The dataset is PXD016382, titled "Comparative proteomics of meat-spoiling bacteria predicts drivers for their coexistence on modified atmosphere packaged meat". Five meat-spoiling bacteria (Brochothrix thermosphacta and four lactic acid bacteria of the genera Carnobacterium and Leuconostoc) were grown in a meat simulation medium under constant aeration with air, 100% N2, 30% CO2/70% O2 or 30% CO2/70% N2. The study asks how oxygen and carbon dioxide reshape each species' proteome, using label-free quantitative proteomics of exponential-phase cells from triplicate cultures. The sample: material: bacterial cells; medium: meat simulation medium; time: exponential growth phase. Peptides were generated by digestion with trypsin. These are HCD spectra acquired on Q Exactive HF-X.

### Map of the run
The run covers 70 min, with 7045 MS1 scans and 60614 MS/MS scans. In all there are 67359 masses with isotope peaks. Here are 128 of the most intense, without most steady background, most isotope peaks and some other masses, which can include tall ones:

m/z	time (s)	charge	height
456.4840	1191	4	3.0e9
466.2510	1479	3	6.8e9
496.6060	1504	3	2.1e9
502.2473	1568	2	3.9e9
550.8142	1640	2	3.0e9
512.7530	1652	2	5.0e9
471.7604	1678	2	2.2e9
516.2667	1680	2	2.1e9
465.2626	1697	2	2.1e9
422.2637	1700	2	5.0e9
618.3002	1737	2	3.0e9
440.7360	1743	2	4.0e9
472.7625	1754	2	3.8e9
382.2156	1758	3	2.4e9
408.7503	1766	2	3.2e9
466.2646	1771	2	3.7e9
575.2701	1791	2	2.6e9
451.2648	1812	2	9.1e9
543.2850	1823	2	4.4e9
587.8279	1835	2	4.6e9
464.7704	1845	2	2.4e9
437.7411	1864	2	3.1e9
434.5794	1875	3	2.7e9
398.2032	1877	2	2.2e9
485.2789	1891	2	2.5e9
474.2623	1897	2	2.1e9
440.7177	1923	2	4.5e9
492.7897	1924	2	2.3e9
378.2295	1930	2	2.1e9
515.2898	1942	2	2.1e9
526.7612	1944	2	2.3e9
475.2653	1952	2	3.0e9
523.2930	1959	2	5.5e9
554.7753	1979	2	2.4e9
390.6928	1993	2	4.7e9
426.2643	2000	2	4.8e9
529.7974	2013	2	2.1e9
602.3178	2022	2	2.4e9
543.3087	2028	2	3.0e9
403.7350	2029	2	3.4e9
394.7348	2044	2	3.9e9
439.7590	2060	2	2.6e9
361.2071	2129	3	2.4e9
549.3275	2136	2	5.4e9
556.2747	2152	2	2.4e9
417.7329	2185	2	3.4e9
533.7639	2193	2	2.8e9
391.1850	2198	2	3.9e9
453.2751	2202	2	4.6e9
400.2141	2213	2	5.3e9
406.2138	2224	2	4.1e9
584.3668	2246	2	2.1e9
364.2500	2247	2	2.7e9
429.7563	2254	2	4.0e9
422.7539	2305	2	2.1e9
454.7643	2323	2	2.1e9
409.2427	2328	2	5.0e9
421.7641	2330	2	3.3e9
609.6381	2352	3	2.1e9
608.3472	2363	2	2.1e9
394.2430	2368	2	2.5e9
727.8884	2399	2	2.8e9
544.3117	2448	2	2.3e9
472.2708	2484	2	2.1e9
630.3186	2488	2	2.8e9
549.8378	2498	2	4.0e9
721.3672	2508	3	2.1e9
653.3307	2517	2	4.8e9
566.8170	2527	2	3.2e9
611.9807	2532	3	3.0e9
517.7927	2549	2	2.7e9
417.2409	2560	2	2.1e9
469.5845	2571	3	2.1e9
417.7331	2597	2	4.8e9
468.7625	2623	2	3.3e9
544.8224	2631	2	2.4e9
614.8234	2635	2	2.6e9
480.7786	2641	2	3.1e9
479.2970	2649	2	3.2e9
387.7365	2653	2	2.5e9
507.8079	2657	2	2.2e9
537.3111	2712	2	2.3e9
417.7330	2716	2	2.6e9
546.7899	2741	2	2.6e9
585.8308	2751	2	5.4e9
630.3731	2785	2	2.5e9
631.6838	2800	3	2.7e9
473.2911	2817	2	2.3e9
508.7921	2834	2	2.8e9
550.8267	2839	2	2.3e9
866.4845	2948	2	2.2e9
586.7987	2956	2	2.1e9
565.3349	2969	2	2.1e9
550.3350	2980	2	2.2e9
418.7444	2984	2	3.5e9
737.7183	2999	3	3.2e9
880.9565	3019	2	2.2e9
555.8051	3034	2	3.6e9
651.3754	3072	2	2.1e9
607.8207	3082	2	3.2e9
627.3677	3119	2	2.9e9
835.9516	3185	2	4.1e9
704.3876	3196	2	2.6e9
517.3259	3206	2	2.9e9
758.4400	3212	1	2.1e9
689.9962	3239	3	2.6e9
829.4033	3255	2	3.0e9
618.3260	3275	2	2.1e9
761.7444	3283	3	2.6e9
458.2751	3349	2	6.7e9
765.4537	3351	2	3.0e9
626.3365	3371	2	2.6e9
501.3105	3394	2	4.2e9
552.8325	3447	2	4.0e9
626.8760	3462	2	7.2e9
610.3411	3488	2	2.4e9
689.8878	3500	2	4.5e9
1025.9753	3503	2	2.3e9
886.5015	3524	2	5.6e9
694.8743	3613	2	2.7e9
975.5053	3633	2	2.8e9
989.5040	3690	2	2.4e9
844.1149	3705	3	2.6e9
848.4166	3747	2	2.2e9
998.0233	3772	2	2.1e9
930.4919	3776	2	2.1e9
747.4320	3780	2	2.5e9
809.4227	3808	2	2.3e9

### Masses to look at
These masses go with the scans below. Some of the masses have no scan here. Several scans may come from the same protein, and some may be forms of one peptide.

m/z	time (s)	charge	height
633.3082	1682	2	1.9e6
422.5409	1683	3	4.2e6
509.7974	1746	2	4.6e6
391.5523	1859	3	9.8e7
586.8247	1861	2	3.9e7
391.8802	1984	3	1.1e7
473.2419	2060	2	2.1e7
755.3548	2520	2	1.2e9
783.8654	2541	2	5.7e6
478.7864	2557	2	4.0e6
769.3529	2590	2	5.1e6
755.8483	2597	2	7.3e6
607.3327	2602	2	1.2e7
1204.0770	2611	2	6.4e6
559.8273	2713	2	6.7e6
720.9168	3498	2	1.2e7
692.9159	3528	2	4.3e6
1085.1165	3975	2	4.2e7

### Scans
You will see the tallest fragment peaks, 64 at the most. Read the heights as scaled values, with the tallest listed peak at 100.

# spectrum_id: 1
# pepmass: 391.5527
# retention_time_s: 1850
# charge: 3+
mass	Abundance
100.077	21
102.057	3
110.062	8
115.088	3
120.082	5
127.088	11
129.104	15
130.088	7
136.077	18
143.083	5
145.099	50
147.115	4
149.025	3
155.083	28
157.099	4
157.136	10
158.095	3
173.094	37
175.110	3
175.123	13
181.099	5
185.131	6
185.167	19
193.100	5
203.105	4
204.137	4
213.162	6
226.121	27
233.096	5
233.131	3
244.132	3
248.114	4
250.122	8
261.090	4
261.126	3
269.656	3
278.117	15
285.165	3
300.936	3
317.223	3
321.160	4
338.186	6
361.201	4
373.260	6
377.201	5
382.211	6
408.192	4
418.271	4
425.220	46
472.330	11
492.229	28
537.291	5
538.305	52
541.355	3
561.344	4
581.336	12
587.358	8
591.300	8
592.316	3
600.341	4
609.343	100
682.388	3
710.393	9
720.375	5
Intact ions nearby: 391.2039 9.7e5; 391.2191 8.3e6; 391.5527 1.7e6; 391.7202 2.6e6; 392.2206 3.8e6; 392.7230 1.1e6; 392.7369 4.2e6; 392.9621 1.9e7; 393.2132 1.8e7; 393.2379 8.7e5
Identified fragments: 373.260 [y3 +RVV]; 472.330 [y4 +V]; 587.358 [y5 +D]; 537.291 [y9++]
Sequence: VKNDEDVRVV [very likely, 90%]

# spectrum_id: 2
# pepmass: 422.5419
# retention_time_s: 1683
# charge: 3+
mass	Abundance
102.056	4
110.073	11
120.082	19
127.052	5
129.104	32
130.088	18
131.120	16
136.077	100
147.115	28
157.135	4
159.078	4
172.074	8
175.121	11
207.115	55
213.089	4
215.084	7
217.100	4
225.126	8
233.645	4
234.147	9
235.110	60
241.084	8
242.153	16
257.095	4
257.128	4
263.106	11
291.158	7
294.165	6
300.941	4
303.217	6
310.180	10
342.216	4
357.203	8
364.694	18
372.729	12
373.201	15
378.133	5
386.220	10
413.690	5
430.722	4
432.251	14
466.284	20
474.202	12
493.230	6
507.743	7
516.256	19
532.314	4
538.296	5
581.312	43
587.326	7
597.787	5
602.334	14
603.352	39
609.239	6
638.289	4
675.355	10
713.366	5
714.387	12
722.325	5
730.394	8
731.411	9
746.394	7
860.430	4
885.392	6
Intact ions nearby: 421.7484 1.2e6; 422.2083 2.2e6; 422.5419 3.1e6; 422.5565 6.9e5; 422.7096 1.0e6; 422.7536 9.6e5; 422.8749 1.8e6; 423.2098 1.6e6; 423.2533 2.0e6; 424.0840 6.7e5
Identified fragments: 147.115 [y1 +K]; 310.180 [y2 +Y]; 538.296 [y4 +DI]; 675.355 [y5 +H]; 746.394 [y6 +A]; 860.430 [y7 +N]; 430.722 [y7++]; 516.256 [y9++ +GN]; 597.787 [y10++ +Y]; 235.110 [b2 +AY]; 129.104 [y1-H2O]; 130.088 [y1-NH3]; 364.694 [y6-H2O++]; 507.743 [y9-NH3++]; 217.100 [b2-H2O]; 207.115 [a2]; 172.074 [internal GN]; 110.073 [H immonium]; 136.077 [Y immonium]
Sequence: AYGNNAHDIYK [near certain, 99%]

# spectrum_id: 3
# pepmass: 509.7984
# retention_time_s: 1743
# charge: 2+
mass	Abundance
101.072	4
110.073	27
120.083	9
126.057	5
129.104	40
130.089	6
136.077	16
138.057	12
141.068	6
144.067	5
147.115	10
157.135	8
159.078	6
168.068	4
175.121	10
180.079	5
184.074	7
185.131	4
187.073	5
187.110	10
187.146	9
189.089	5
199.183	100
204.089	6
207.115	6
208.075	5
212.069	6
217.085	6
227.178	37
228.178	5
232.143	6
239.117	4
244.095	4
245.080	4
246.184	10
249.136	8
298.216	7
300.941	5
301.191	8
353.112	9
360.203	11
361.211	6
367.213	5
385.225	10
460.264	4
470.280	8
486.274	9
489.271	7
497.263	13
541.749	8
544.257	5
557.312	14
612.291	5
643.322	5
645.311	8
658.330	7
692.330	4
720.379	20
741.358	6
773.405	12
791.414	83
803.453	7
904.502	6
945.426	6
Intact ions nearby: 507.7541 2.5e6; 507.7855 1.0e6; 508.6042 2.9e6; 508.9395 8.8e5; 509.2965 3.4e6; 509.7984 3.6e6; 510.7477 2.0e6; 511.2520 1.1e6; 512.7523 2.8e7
Identified fragments: 147.115 [y1 +K]; 385.225 [y3 +HT]; 486.274 [y4 +T]; 557.312 [y5 +A]; 720.379 [y6 +Y]; 791.414 [y7 +A]; 904.502 [y8 +I]; 227.178 [b2 +LI]; 298.216 [b3 +A]; 129.104 [y1-H2O]; 130.089 [y1-NH3]; 367.213 [y3-H2O]; 773.405 [y7-H2O]; 199.183 [a2]; 157.135 [internal IA-CO]; 185.131 [internal IA]; 239.117 [internal TH]; 110.073 [H immonium]; 136.077 [Y immonium]
Sequence: LIAYATHTK via the M+1 peak [near certain, 99%]

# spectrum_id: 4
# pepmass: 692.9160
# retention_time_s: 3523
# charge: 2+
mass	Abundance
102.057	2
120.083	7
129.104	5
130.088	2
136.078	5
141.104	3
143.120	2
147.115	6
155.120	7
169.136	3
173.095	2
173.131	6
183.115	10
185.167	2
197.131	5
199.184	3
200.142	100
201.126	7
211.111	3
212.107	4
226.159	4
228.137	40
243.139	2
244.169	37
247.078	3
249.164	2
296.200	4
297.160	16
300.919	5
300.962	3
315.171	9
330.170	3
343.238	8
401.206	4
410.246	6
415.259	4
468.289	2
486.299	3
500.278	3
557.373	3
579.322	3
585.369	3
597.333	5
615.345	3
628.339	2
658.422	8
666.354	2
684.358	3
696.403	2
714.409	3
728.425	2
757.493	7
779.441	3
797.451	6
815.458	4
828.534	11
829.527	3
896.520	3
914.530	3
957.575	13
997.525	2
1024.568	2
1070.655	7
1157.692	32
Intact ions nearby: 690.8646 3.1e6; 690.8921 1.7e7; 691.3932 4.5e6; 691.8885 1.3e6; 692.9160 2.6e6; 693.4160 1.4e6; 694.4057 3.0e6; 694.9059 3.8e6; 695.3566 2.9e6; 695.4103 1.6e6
Identified fragments: 147.115 [y1 +K]; 244.169 [y2 +P]; 343.238 [y3 +V]; 557.373 [y5 +TL]; 658.422 [y6 +T]; 757.493 [y7 +V]; 828.534 [y8 +A]; 957.575 [y9 +E]; 1070.655 [y10 +L]; 1157.692 [y11 +S]; 228.137 [b2 +NI]; 315.171 [b3 +S]; 628.339 [b6 +LEA]; 129.104 [y1-H2O]; 130.088 [y1-NH3]; 226.159 [y2-H2O]; 211.111 [b2-NH3]; 297.160 [b3-H2O]; 410.246 [b4-H2O]; 200.142 [a2]; 169.136 [internal VP-CO]; 173.131 [internal IS-CO]; 183.115 [internal IS-H2O]; 197.131 [internal VP]; 201.126 [internal IS]; 243.139 [internal LE]; 330.170 [internal SLE]; 401.206 [internal SLEA]; 415.259 [internal VTTL]; 102.057 [E immonium]
Sequence: NISLEAVTTLVPK [near certain, 99%]

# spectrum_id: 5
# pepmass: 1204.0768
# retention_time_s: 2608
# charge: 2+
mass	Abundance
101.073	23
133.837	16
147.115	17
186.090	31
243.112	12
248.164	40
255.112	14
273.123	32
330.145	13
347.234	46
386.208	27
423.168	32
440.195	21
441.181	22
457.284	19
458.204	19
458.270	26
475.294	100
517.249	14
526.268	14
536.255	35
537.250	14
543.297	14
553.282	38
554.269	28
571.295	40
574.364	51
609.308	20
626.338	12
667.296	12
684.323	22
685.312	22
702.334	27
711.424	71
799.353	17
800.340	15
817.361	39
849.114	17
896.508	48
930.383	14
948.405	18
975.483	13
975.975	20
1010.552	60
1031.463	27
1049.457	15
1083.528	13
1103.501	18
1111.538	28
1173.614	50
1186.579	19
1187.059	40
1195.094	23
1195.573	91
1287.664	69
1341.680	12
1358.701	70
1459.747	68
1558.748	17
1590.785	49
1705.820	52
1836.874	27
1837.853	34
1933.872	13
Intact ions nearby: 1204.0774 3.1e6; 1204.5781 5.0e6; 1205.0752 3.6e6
Identified fragments: no assignments
Sequence: no reliable match

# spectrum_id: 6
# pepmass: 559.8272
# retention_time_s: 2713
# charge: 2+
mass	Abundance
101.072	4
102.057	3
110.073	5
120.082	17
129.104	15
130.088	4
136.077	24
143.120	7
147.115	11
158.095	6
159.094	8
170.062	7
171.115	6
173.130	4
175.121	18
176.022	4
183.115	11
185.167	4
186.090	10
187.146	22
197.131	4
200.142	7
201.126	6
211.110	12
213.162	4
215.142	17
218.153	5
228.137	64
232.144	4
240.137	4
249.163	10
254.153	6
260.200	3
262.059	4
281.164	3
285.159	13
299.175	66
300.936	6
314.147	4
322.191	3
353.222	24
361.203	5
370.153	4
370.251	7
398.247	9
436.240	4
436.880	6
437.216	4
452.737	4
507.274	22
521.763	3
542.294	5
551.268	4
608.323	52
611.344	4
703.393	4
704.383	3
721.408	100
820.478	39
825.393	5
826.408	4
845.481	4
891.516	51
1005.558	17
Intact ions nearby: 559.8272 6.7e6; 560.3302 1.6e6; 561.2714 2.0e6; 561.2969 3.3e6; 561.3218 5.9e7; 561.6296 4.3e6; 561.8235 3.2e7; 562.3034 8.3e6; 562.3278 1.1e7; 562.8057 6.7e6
Identified fragments: 175.121 [y1 +R]; 322.191 [y2 +F]; 507.274 [y4 +GQ]; 608.323 [y5 +T]; 721.408 [y6 +L]; 820.478 [y7 +V]; 891.516 [y8 +A]; 1005.558 [y9 +N]; 228.137 [b2 +IN]; 299.175 [b3 +A]; 398.247 [b4 +V]; 158.095 [y1-NH3]; 703.393 [y6-H2O]; 704.383 [y6-NH3]; 211.110 [b2-NH3]; 281.164 [b3-H2O]; 200.142 [a2]; 370.251 [a4]; 143.120 [internal AV-CO]; 171.115 [internal AV]; 185.167 [internal VL-CO]; 186.090 [internal NA]; 187.146 [internal LT-CO]; 197.131 [internal LT-H2O]; 213.162 [internal VL]; 215.142 [internal LT]; 285.159 [internal NAV]; 101.072 [Q immonium]; 120.082 [F immonium]
Sequence: INAVLTGQFR [near certain, 99%]

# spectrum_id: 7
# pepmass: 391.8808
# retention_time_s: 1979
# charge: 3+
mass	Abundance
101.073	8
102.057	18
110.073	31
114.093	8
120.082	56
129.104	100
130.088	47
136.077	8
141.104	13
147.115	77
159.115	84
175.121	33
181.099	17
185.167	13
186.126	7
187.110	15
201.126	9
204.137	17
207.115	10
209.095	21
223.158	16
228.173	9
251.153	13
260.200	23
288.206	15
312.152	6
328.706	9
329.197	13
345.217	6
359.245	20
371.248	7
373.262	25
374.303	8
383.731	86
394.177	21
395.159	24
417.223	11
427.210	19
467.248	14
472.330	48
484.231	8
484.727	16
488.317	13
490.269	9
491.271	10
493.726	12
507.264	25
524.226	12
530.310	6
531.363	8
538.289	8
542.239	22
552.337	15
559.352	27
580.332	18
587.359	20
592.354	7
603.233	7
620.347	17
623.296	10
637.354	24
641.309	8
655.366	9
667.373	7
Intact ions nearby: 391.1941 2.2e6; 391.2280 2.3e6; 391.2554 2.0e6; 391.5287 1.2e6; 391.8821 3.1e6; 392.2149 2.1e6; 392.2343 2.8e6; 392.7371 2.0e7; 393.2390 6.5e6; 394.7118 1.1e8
Identified fragments: 373.262 [y3 +RVV]; 472.330 [y4 +V]; 587.359 [y5 +D]; 228.173 [b2 +VK]
Sequence: VKN[Deamidated]DEDVRVV [toss-up, 45%]

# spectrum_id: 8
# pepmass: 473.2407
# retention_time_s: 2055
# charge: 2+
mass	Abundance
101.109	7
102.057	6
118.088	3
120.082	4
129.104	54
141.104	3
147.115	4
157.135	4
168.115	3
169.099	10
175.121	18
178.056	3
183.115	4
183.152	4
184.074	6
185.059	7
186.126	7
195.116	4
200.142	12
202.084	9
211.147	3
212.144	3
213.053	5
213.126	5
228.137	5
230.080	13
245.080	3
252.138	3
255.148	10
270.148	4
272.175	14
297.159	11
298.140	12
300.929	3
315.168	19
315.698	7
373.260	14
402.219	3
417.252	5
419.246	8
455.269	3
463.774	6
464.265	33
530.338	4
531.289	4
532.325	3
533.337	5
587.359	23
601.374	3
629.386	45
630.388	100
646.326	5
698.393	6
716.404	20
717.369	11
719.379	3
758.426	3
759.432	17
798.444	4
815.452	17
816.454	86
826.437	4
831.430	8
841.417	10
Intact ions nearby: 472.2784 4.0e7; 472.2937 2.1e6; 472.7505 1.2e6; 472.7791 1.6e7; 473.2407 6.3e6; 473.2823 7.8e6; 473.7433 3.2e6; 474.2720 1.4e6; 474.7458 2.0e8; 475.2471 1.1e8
Identified fragments: 118.088 [y1 +V]; 373.260 [y3 +RV]; 587.359 [y5 +DV]; 716.404 [y6 +E]; 831.430 [y7 +D]; 230.080 [b2 +ND]; 698.393 [y6-H2O]; 213.053 [b2-NH3]; 202.084 [a2]; 102.057 [E immonium]
Sequence: NDEDVRVV [very likely, 90%]
Likely interfering peptide: KGEPIFPR, charge 2, m/z 472.28; its peaks: 175.121 [y1]; 186.126 [b2]; 272.175 [y2]; 315.168 [b3]; 419.246 [y3]; 629.386 [y5]; 758.426 [y6]; 815.452 [y7]

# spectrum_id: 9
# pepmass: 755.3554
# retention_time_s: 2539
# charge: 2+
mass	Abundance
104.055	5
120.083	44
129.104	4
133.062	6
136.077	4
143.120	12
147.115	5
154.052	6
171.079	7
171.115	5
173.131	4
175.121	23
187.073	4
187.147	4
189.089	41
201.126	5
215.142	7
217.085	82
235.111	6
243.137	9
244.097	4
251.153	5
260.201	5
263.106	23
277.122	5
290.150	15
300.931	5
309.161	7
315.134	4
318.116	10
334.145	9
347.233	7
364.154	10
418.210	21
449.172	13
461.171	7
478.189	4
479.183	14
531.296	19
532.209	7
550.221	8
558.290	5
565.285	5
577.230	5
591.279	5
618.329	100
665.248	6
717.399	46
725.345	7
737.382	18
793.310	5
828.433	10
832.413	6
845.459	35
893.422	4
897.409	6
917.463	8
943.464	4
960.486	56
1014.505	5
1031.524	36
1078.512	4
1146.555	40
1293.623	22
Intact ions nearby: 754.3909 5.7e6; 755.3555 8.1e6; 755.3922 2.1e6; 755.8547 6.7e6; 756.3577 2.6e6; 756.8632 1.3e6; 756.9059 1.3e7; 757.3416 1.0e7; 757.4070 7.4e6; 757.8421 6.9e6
Identified fragments: 175.121 [y1 +R]; 290.150 [y2 +D]; 418.210 [y3 +Q]; 531.296 [y4 +L]; 618.329 [y5 +S]; 717.399 [y6 +V]; 845.459 [y7 +Q]; 960.486 [y8 +D]; 1031.524 [y9 +A]; 1146.555 [y10 +D]; 1293.623 [y11 +F]; 217.085 [b2 +SE]; 364.154 [b3 +F]; 479.183 [b4 +D]; 550.221 [b5 +A]; 665.248 [b6 +D]; 793.310 [b7 +Q]; 828.433 [y7-NH3]; 943.464 [y8-NH3]; 1014.505 [y9-NH3]; 461.171 [b4-H2O]; 532.209 [b5-H2O]; 189.089 [a2]; 173.131 [internal SL-CO]; 187.073 [internal DA]; 201.126 [internal SL]; 235.111 [internal FD-CO]; 244.097 [internal DQ]; 263.106 [internal FD]; 277.122 [internal EF]; 315.134 [internal ADQ]; 334.145 [internal FDA]; 449.172 [internal FDAD]; 120.083 [F immonium]
Sequence: SEFDADQVSLQDR [near certain, 99%]

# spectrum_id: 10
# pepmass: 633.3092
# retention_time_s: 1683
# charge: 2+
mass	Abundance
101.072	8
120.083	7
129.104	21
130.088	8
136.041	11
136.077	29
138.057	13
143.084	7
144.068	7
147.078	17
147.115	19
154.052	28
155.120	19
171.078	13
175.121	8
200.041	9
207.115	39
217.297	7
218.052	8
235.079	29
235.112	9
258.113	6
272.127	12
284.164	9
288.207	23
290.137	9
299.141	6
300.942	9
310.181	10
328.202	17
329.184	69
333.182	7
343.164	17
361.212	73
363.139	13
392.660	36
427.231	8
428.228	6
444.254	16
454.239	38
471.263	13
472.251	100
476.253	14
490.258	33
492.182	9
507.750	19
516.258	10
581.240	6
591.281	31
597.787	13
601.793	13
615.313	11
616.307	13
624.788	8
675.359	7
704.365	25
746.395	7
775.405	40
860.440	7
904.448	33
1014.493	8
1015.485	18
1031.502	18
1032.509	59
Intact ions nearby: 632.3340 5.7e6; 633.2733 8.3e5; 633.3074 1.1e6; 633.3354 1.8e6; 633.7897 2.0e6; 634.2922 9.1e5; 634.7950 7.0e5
Same neutral mass as scan 2, in a different charge state and at about the same time. Shared peaks include scan 2's b2, y1, y2, y5, y6, y7, y9++ and y10++.
Identified fragments: 147.115 [y1 +K]; 310.181 [y2 +Y]; 675.359 [y5 +HDI]; 746.395 [y6 +A]; 860.440 [y7 +N]; 1031.502 [y9 +GN]; 516.258 [y9++]; 597.787 [y10++ +Y]; 235.112 [b2 +AY]; 129.104 [y1-H2O]; 130.088 [y1-NH3]; 1014.493 [y9-NH3]; 507.750 [y9-NH3++]; 207.115 [a2]; 624.788 [p-NH3++]; 136.077 [Y immonium]
Sequence: AYGNNAHDIYK [very likely, 95%]

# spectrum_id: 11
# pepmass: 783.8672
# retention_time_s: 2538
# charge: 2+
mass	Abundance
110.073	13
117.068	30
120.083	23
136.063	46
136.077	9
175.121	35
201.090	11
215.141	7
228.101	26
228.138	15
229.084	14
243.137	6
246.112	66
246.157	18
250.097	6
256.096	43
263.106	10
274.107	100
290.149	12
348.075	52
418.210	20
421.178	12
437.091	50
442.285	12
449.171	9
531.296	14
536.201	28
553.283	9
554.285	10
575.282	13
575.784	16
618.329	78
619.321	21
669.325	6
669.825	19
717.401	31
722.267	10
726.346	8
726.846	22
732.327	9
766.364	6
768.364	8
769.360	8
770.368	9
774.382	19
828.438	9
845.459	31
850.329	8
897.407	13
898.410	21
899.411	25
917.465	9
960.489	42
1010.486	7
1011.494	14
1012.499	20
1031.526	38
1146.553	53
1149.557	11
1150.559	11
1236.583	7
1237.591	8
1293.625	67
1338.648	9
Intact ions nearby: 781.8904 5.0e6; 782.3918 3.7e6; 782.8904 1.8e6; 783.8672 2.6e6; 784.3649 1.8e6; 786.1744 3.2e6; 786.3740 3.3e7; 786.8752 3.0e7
Relative to scan 9, the neutral mass is about 57.02 Da heavier. The peaks in common include that scan's y4, y5, y6, y7, y8, y9, y10 and y11. Moved by the same mass: scan 9's b2 to 274.107, b3 to 421.178, b4 to 536.201, b6 to 722.267, b7 to 850.329.
Identified fragments: 175.121 [y1 +R]; 290.149 [y2 +D]; 418.210 [y3 +Q]; 531.296 [y4 +L]; 618.329 [y5 +S]; 717.401 [y6 +V]; 845.459 [y7 +Q]; 960.489 [y8 +D]; 1031.526 [y9 +A]; 1146.553 [y10 +D]; 1293.625 [y11 +F]; 274.107 [b2 +[Carbamidomethyl]-SE]; 421.178 [b3 +F]; 536.201 [b4 +D]; 722.267 [b6 +AD]; 850.329 [b7 +Q]; 828.438 [y7-NH3]; 256.096 [b2-H2O]; 117.068 [a1]; 246.112 [a2]; 228.138 [internal QV]; 263.106 [internal FD]; 449.171 [internal FDAD]; 120.083 [F immonium]
Sequence: [Carbamidomethyl]-SEFDADQVSLQDR [likely, 70%] or SE[Carbamidomethyl]FDADQVSLQDR [long shot, 5%]

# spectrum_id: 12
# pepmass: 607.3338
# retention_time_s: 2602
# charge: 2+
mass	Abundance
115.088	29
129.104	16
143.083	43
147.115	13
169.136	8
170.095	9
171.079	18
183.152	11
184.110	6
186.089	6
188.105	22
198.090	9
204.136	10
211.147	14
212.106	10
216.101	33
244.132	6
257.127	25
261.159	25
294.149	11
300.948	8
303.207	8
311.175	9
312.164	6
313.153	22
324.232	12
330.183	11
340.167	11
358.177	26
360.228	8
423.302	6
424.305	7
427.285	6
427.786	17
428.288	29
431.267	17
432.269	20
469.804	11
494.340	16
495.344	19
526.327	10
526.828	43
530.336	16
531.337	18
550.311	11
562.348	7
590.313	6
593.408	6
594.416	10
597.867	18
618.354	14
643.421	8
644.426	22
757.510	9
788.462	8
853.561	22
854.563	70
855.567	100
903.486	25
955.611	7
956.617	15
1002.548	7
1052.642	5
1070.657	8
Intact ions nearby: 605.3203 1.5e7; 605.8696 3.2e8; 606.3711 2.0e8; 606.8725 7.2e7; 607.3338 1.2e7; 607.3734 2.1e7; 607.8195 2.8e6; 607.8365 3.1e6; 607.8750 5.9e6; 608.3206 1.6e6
Identified fragments: 147.115 [y1 +K]; 204.136 [y2 +G]; 303.207 [y3 +V]; 618.354 [y6 +SVE]; 788.462 [y8 +GI]; 903.486 [y9 +D]; 550.311 [y11++ +PV]; 212.106 [b2 +NP]; 311.175 [b3 +V]; 129.104 [y1-H2O]; 294.149 [b3-NH3]; 184.110 [a2]
Sequence: NPVDGISVEVGK [very likely, 90%]

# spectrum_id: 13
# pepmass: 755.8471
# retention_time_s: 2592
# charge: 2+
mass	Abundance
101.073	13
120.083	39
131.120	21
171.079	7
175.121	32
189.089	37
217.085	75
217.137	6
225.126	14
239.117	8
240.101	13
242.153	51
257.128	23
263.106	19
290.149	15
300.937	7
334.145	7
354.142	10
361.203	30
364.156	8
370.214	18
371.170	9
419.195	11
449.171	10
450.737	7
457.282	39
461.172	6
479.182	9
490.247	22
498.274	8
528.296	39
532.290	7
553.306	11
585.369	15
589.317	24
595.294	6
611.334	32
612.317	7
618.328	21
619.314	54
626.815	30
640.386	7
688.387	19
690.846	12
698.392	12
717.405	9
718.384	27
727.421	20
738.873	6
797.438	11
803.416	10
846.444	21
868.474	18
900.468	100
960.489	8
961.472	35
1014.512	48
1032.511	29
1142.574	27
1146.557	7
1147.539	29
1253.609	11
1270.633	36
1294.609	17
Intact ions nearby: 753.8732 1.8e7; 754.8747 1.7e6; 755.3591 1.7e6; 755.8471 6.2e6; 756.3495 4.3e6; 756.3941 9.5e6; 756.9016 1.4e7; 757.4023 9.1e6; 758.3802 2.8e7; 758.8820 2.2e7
Relative to scan 9, this peptide measures about 0.98 Da heavier. The peaks in common include that scan's b2, b3, b4, y1 and y2. Moved by the same mass: scan 9's y3 to 419.195, y5 to 619.314, y6 to 718.384, y7 to 846.444, y8 to 961.472.
Identified fragments: 175.121 [y1 +R]; 290.149 [y2 +D]; 419.195 [y3 +Q[Deamidated]]; 619.314 [y5 +SL]; 718.384 [y6 +V]; 846.444 [y7 +Q]; 961.472 [y8 +D]; 1032.511 [y9 +A]; 1147.539 [y10 +D]; 1294.609 [y11 +F]; 217.085 [b2 +SE]; 364.156 [b3 +F]; 479.182 [b4 +D]; 461.172 [b4-H2O]; 189.089 [a2]; 334.145 [internal FDA]; 449.171 [internal FDAD]; 101.073 [Q immonium]; 120.083 [F immonium]
Sequence: SEFDADQVSLQ[Deamidated]DR [near certain, 99%]

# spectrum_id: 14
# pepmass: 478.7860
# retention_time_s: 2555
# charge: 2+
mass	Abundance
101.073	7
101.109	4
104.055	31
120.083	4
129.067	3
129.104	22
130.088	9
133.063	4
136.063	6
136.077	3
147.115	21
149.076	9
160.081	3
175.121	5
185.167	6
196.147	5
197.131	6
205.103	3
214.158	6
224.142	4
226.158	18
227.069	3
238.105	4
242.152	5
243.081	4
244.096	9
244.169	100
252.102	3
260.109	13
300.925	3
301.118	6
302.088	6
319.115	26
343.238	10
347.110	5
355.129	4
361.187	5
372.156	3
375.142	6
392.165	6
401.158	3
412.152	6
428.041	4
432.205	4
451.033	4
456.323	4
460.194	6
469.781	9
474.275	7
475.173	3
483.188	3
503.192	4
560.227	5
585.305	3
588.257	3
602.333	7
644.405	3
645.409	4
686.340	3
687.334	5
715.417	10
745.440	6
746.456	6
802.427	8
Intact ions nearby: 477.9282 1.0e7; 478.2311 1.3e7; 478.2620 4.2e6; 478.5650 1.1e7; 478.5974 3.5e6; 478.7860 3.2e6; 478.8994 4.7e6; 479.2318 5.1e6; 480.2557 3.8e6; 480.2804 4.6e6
Identified fragments: 175.121 [y1 +R]; 361.187 [y3 +AD]; 474.275 [y4 +L]; 602.333 [y5 +Q]; 715.417 [y6 +I]; 242.152 [b2 +QL]; 585.305 [y5-NH3]; 224.142 [b2-H2O]; 101.073 [a1]; 214.158 [a2]; 469.781 [p-H2O++]
Sequence: QLIQLADR [very likely, 90%]

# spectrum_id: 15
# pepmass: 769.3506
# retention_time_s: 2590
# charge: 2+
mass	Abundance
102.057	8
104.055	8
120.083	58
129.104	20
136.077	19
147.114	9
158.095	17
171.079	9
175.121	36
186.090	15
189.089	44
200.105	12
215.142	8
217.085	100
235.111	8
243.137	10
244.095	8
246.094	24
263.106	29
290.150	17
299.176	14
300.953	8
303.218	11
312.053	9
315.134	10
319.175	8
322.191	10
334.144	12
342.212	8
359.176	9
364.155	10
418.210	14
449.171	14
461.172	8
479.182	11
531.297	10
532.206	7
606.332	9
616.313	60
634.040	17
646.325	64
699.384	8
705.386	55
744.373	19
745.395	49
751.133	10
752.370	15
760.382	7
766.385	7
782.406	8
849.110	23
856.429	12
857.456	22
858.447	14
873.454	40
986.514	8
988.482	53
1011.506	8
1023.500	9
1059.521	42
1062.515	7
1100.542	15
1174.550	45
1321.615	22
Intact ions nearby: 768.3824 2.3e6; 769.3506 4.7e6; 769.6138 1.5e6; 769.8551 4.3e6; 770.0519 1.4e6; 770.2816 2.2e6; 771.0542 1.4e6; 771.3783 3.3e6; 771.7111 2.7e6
Compared with scan 9, the neutral mass is about 27.99 Da heavier. Recurring here: that scan's b2, b3, b4, y1, y2, y3 and y4. Moved by the same mass: scan 9's y5 to 646.325, y6 to 745.395, y7 to 873.454, y8 to 988.482, y9 to 1059.521.
Identified fragments: 175.121 [y1 +R]; 290.150 [y2 +D]; 418.210 [y3 +Q]; 531.297 [y4 +L]; 646.325 [y5 +S[Formyl]]; 745.395 [y6 +V]; 873.454 [y7 +Q]; 988.482 [y8 +D]; 1059.521 [y9 +A]; 1174.550 [y10 +D]; 1321.615 [y11 +F]; 217.085 [b2 +SE]; 364.155 [b3 +F]; 479.182 [b4 +D]; 158.095 [y1-NH3]; 856.429 [y7-NH3]; 461.172 [b4-H2O]; 532.206 [b5-H2O]; 189.089 [a2]; 235.111 [internal FD-CO]; 244.095 [internal DQ]; 263.106 [internal FD]; 315.134 [internal ADQ]; 334.144 [internal FDA]; 449.171 [internal FDAD]; 102.057 [E immonium]; 120.083 [F immonium]
Sequence: SEFDADQVS[Formyl]LQDR [very likely, 90%]

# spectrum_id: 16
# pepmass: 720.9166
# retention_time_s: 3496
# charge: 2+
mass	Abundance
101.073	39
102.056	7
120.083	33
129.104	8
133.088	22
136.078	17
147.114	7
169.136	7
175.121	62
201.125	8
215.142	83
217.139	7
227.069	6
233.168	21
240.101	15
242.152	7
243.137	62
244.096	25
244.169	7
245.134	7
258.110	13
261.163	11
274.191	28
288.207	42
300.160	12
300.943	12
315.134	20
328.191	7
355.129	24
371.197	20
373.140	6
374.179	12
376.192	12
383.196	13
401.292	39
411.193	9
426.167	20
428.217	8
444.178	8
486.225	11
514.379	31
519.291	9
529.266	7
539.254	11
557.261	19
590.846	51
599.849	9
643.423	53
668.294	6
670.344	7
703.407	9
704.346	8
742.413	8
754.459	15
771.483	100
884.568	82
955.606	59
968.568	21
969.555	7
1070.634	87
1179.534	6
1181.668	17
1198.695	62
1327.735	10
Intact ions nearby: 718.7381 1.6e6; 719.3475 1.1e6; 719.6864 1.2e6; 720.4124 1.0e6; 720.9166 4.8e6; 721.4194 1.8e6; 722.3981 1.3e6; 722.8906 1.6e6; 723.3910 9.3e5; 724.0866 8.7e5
Identified fragments: 175.121 [y1 +R]; 288.207 [y2 +L]; 401.292 [y3 +I]; 514.379 [y4 +L]; 643.423 [y5 +E]; 771.483 [y6 +Q]; 884.568 [y7 +L]; 955.606 [y8 +A]; 1070.634 [y9 +D]; 1198.695 [y10 +Q]; 599.849 [y10++]; 1327.735 [y11 +E]; 243.137 [b2 +IE]; 371.197 [b3 +Q]; 486.225 [b4 +D]; 557.261 [b5 +A]; 670.344 [b6 +L]; 754.459 [y6-NH3]; 1181.668 [y10-NH3]; 590.846 [y10-H2O++]; 539.254 [b5-H2O]; 215.142 [a2]; 529.266 [a5]; 240.101 [internal EQ-H2O]; 242.152 [internal LQ]; 244.096 [internal QD]; 258.110 [internal EQ]; 300.160 [internal DAL]; 315.134 [internal QDA]; 355.129 [internal EQD-H2O]; 373.140 [internal EQD]; 428.217 [internal QDAL]; 444.178 [internal EQDA]; 101.073 [Q immonium]; 102.056 [E immonium]
Sequence: IEQDALQELILR [near certain, 99%]

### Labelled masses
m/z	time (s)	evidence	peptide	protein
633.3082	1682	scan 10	AYGNNAHDIYK	Stress response regulator gls24 homolog (A0A9Q3SX80)
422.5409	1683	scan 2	AYGNNAHDIYK	Stress response regulator gls24 homolog (A0A9Q3SX80)
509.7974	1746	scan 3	LIAYATHTK via the M+1 peak	DNA polymerase III subunit delta (A0ABM9V654)
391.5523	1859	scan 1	VKNDEDVRVV	Stress response regulator gls24 homolog (A0A9Q3SX80)
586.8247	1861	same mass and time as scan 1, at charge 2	VKNDEDVRVV	Stress response regulator gls24 homolog (A0A9Q3SX80)
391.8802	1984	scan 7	VKN[Deamidated]DEDVRVV (only a guess)	Stress response regulator gls24 homolog (A0A9Q3SX80), if the peptide is right
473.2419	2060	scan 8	NDEDVRVV	Stress response regulator gls24 homolog (A0A9Q3SX80)
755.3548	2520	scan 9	SEFDADQVSLQDR	Stress response regulator gls24 homolog (A0A9Q3SX80)
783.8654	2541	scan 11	[Carbamidomethyl]-SEFDADQVSLQDR (uncertain)	Stress response regulator gls24 homolog (A0A9Q3SX80), if the peptide is right
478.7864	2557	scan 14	QLIQLADR	DNA polymerase III subunit delta (A0ABM9V654)
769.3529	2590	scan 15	SEFDADQVS[Formyl]LQDR	Stress response regulator gls24 homolog (A0A9Q3SX80)
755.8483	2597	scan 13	SEFDADQVSLQ[Deamidated]DR	Stress response regulator gls24 homolog (A0A9Q3SX80)
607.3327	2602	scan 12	NPVDGISVEVGK	Stress response regulator gls24 homolog (A0A9Q3SX80)
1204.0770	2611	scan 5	unlabelled	-
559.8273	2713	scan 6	INAVLTGQFR	DNA polymerase III subunit delta (A0ABM9V654)
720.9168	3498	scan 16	IEQDALQELILR	DNA polymerase III subunit delta (A0ABM9V654)
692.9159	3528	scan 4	NISLEAVTTLVPK	DNA polymerase III subunit delta (A0ABM9V654)
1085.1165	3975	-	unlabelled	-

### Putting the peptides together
- Scans 1, 2, 8, 9, 10, 12, 13 and 15: 5 peptides of Stress response regulator gls24 homolog (KIJ12_05060, A0A9Q3SX80). These scans cover residues 61-72, 84-94, 126-138 and 164-173 of its 173 residues. Scans 7 and 11 may belong here too.
- Scans 3, 4, 6, 14 and 16: 5 peptides of DNA polymerase III subunit delta (C122C_1365, A0ABM9V654). These scans cover residues 38-45, 164-175, 190-211 and 249-258 of its 333 residues.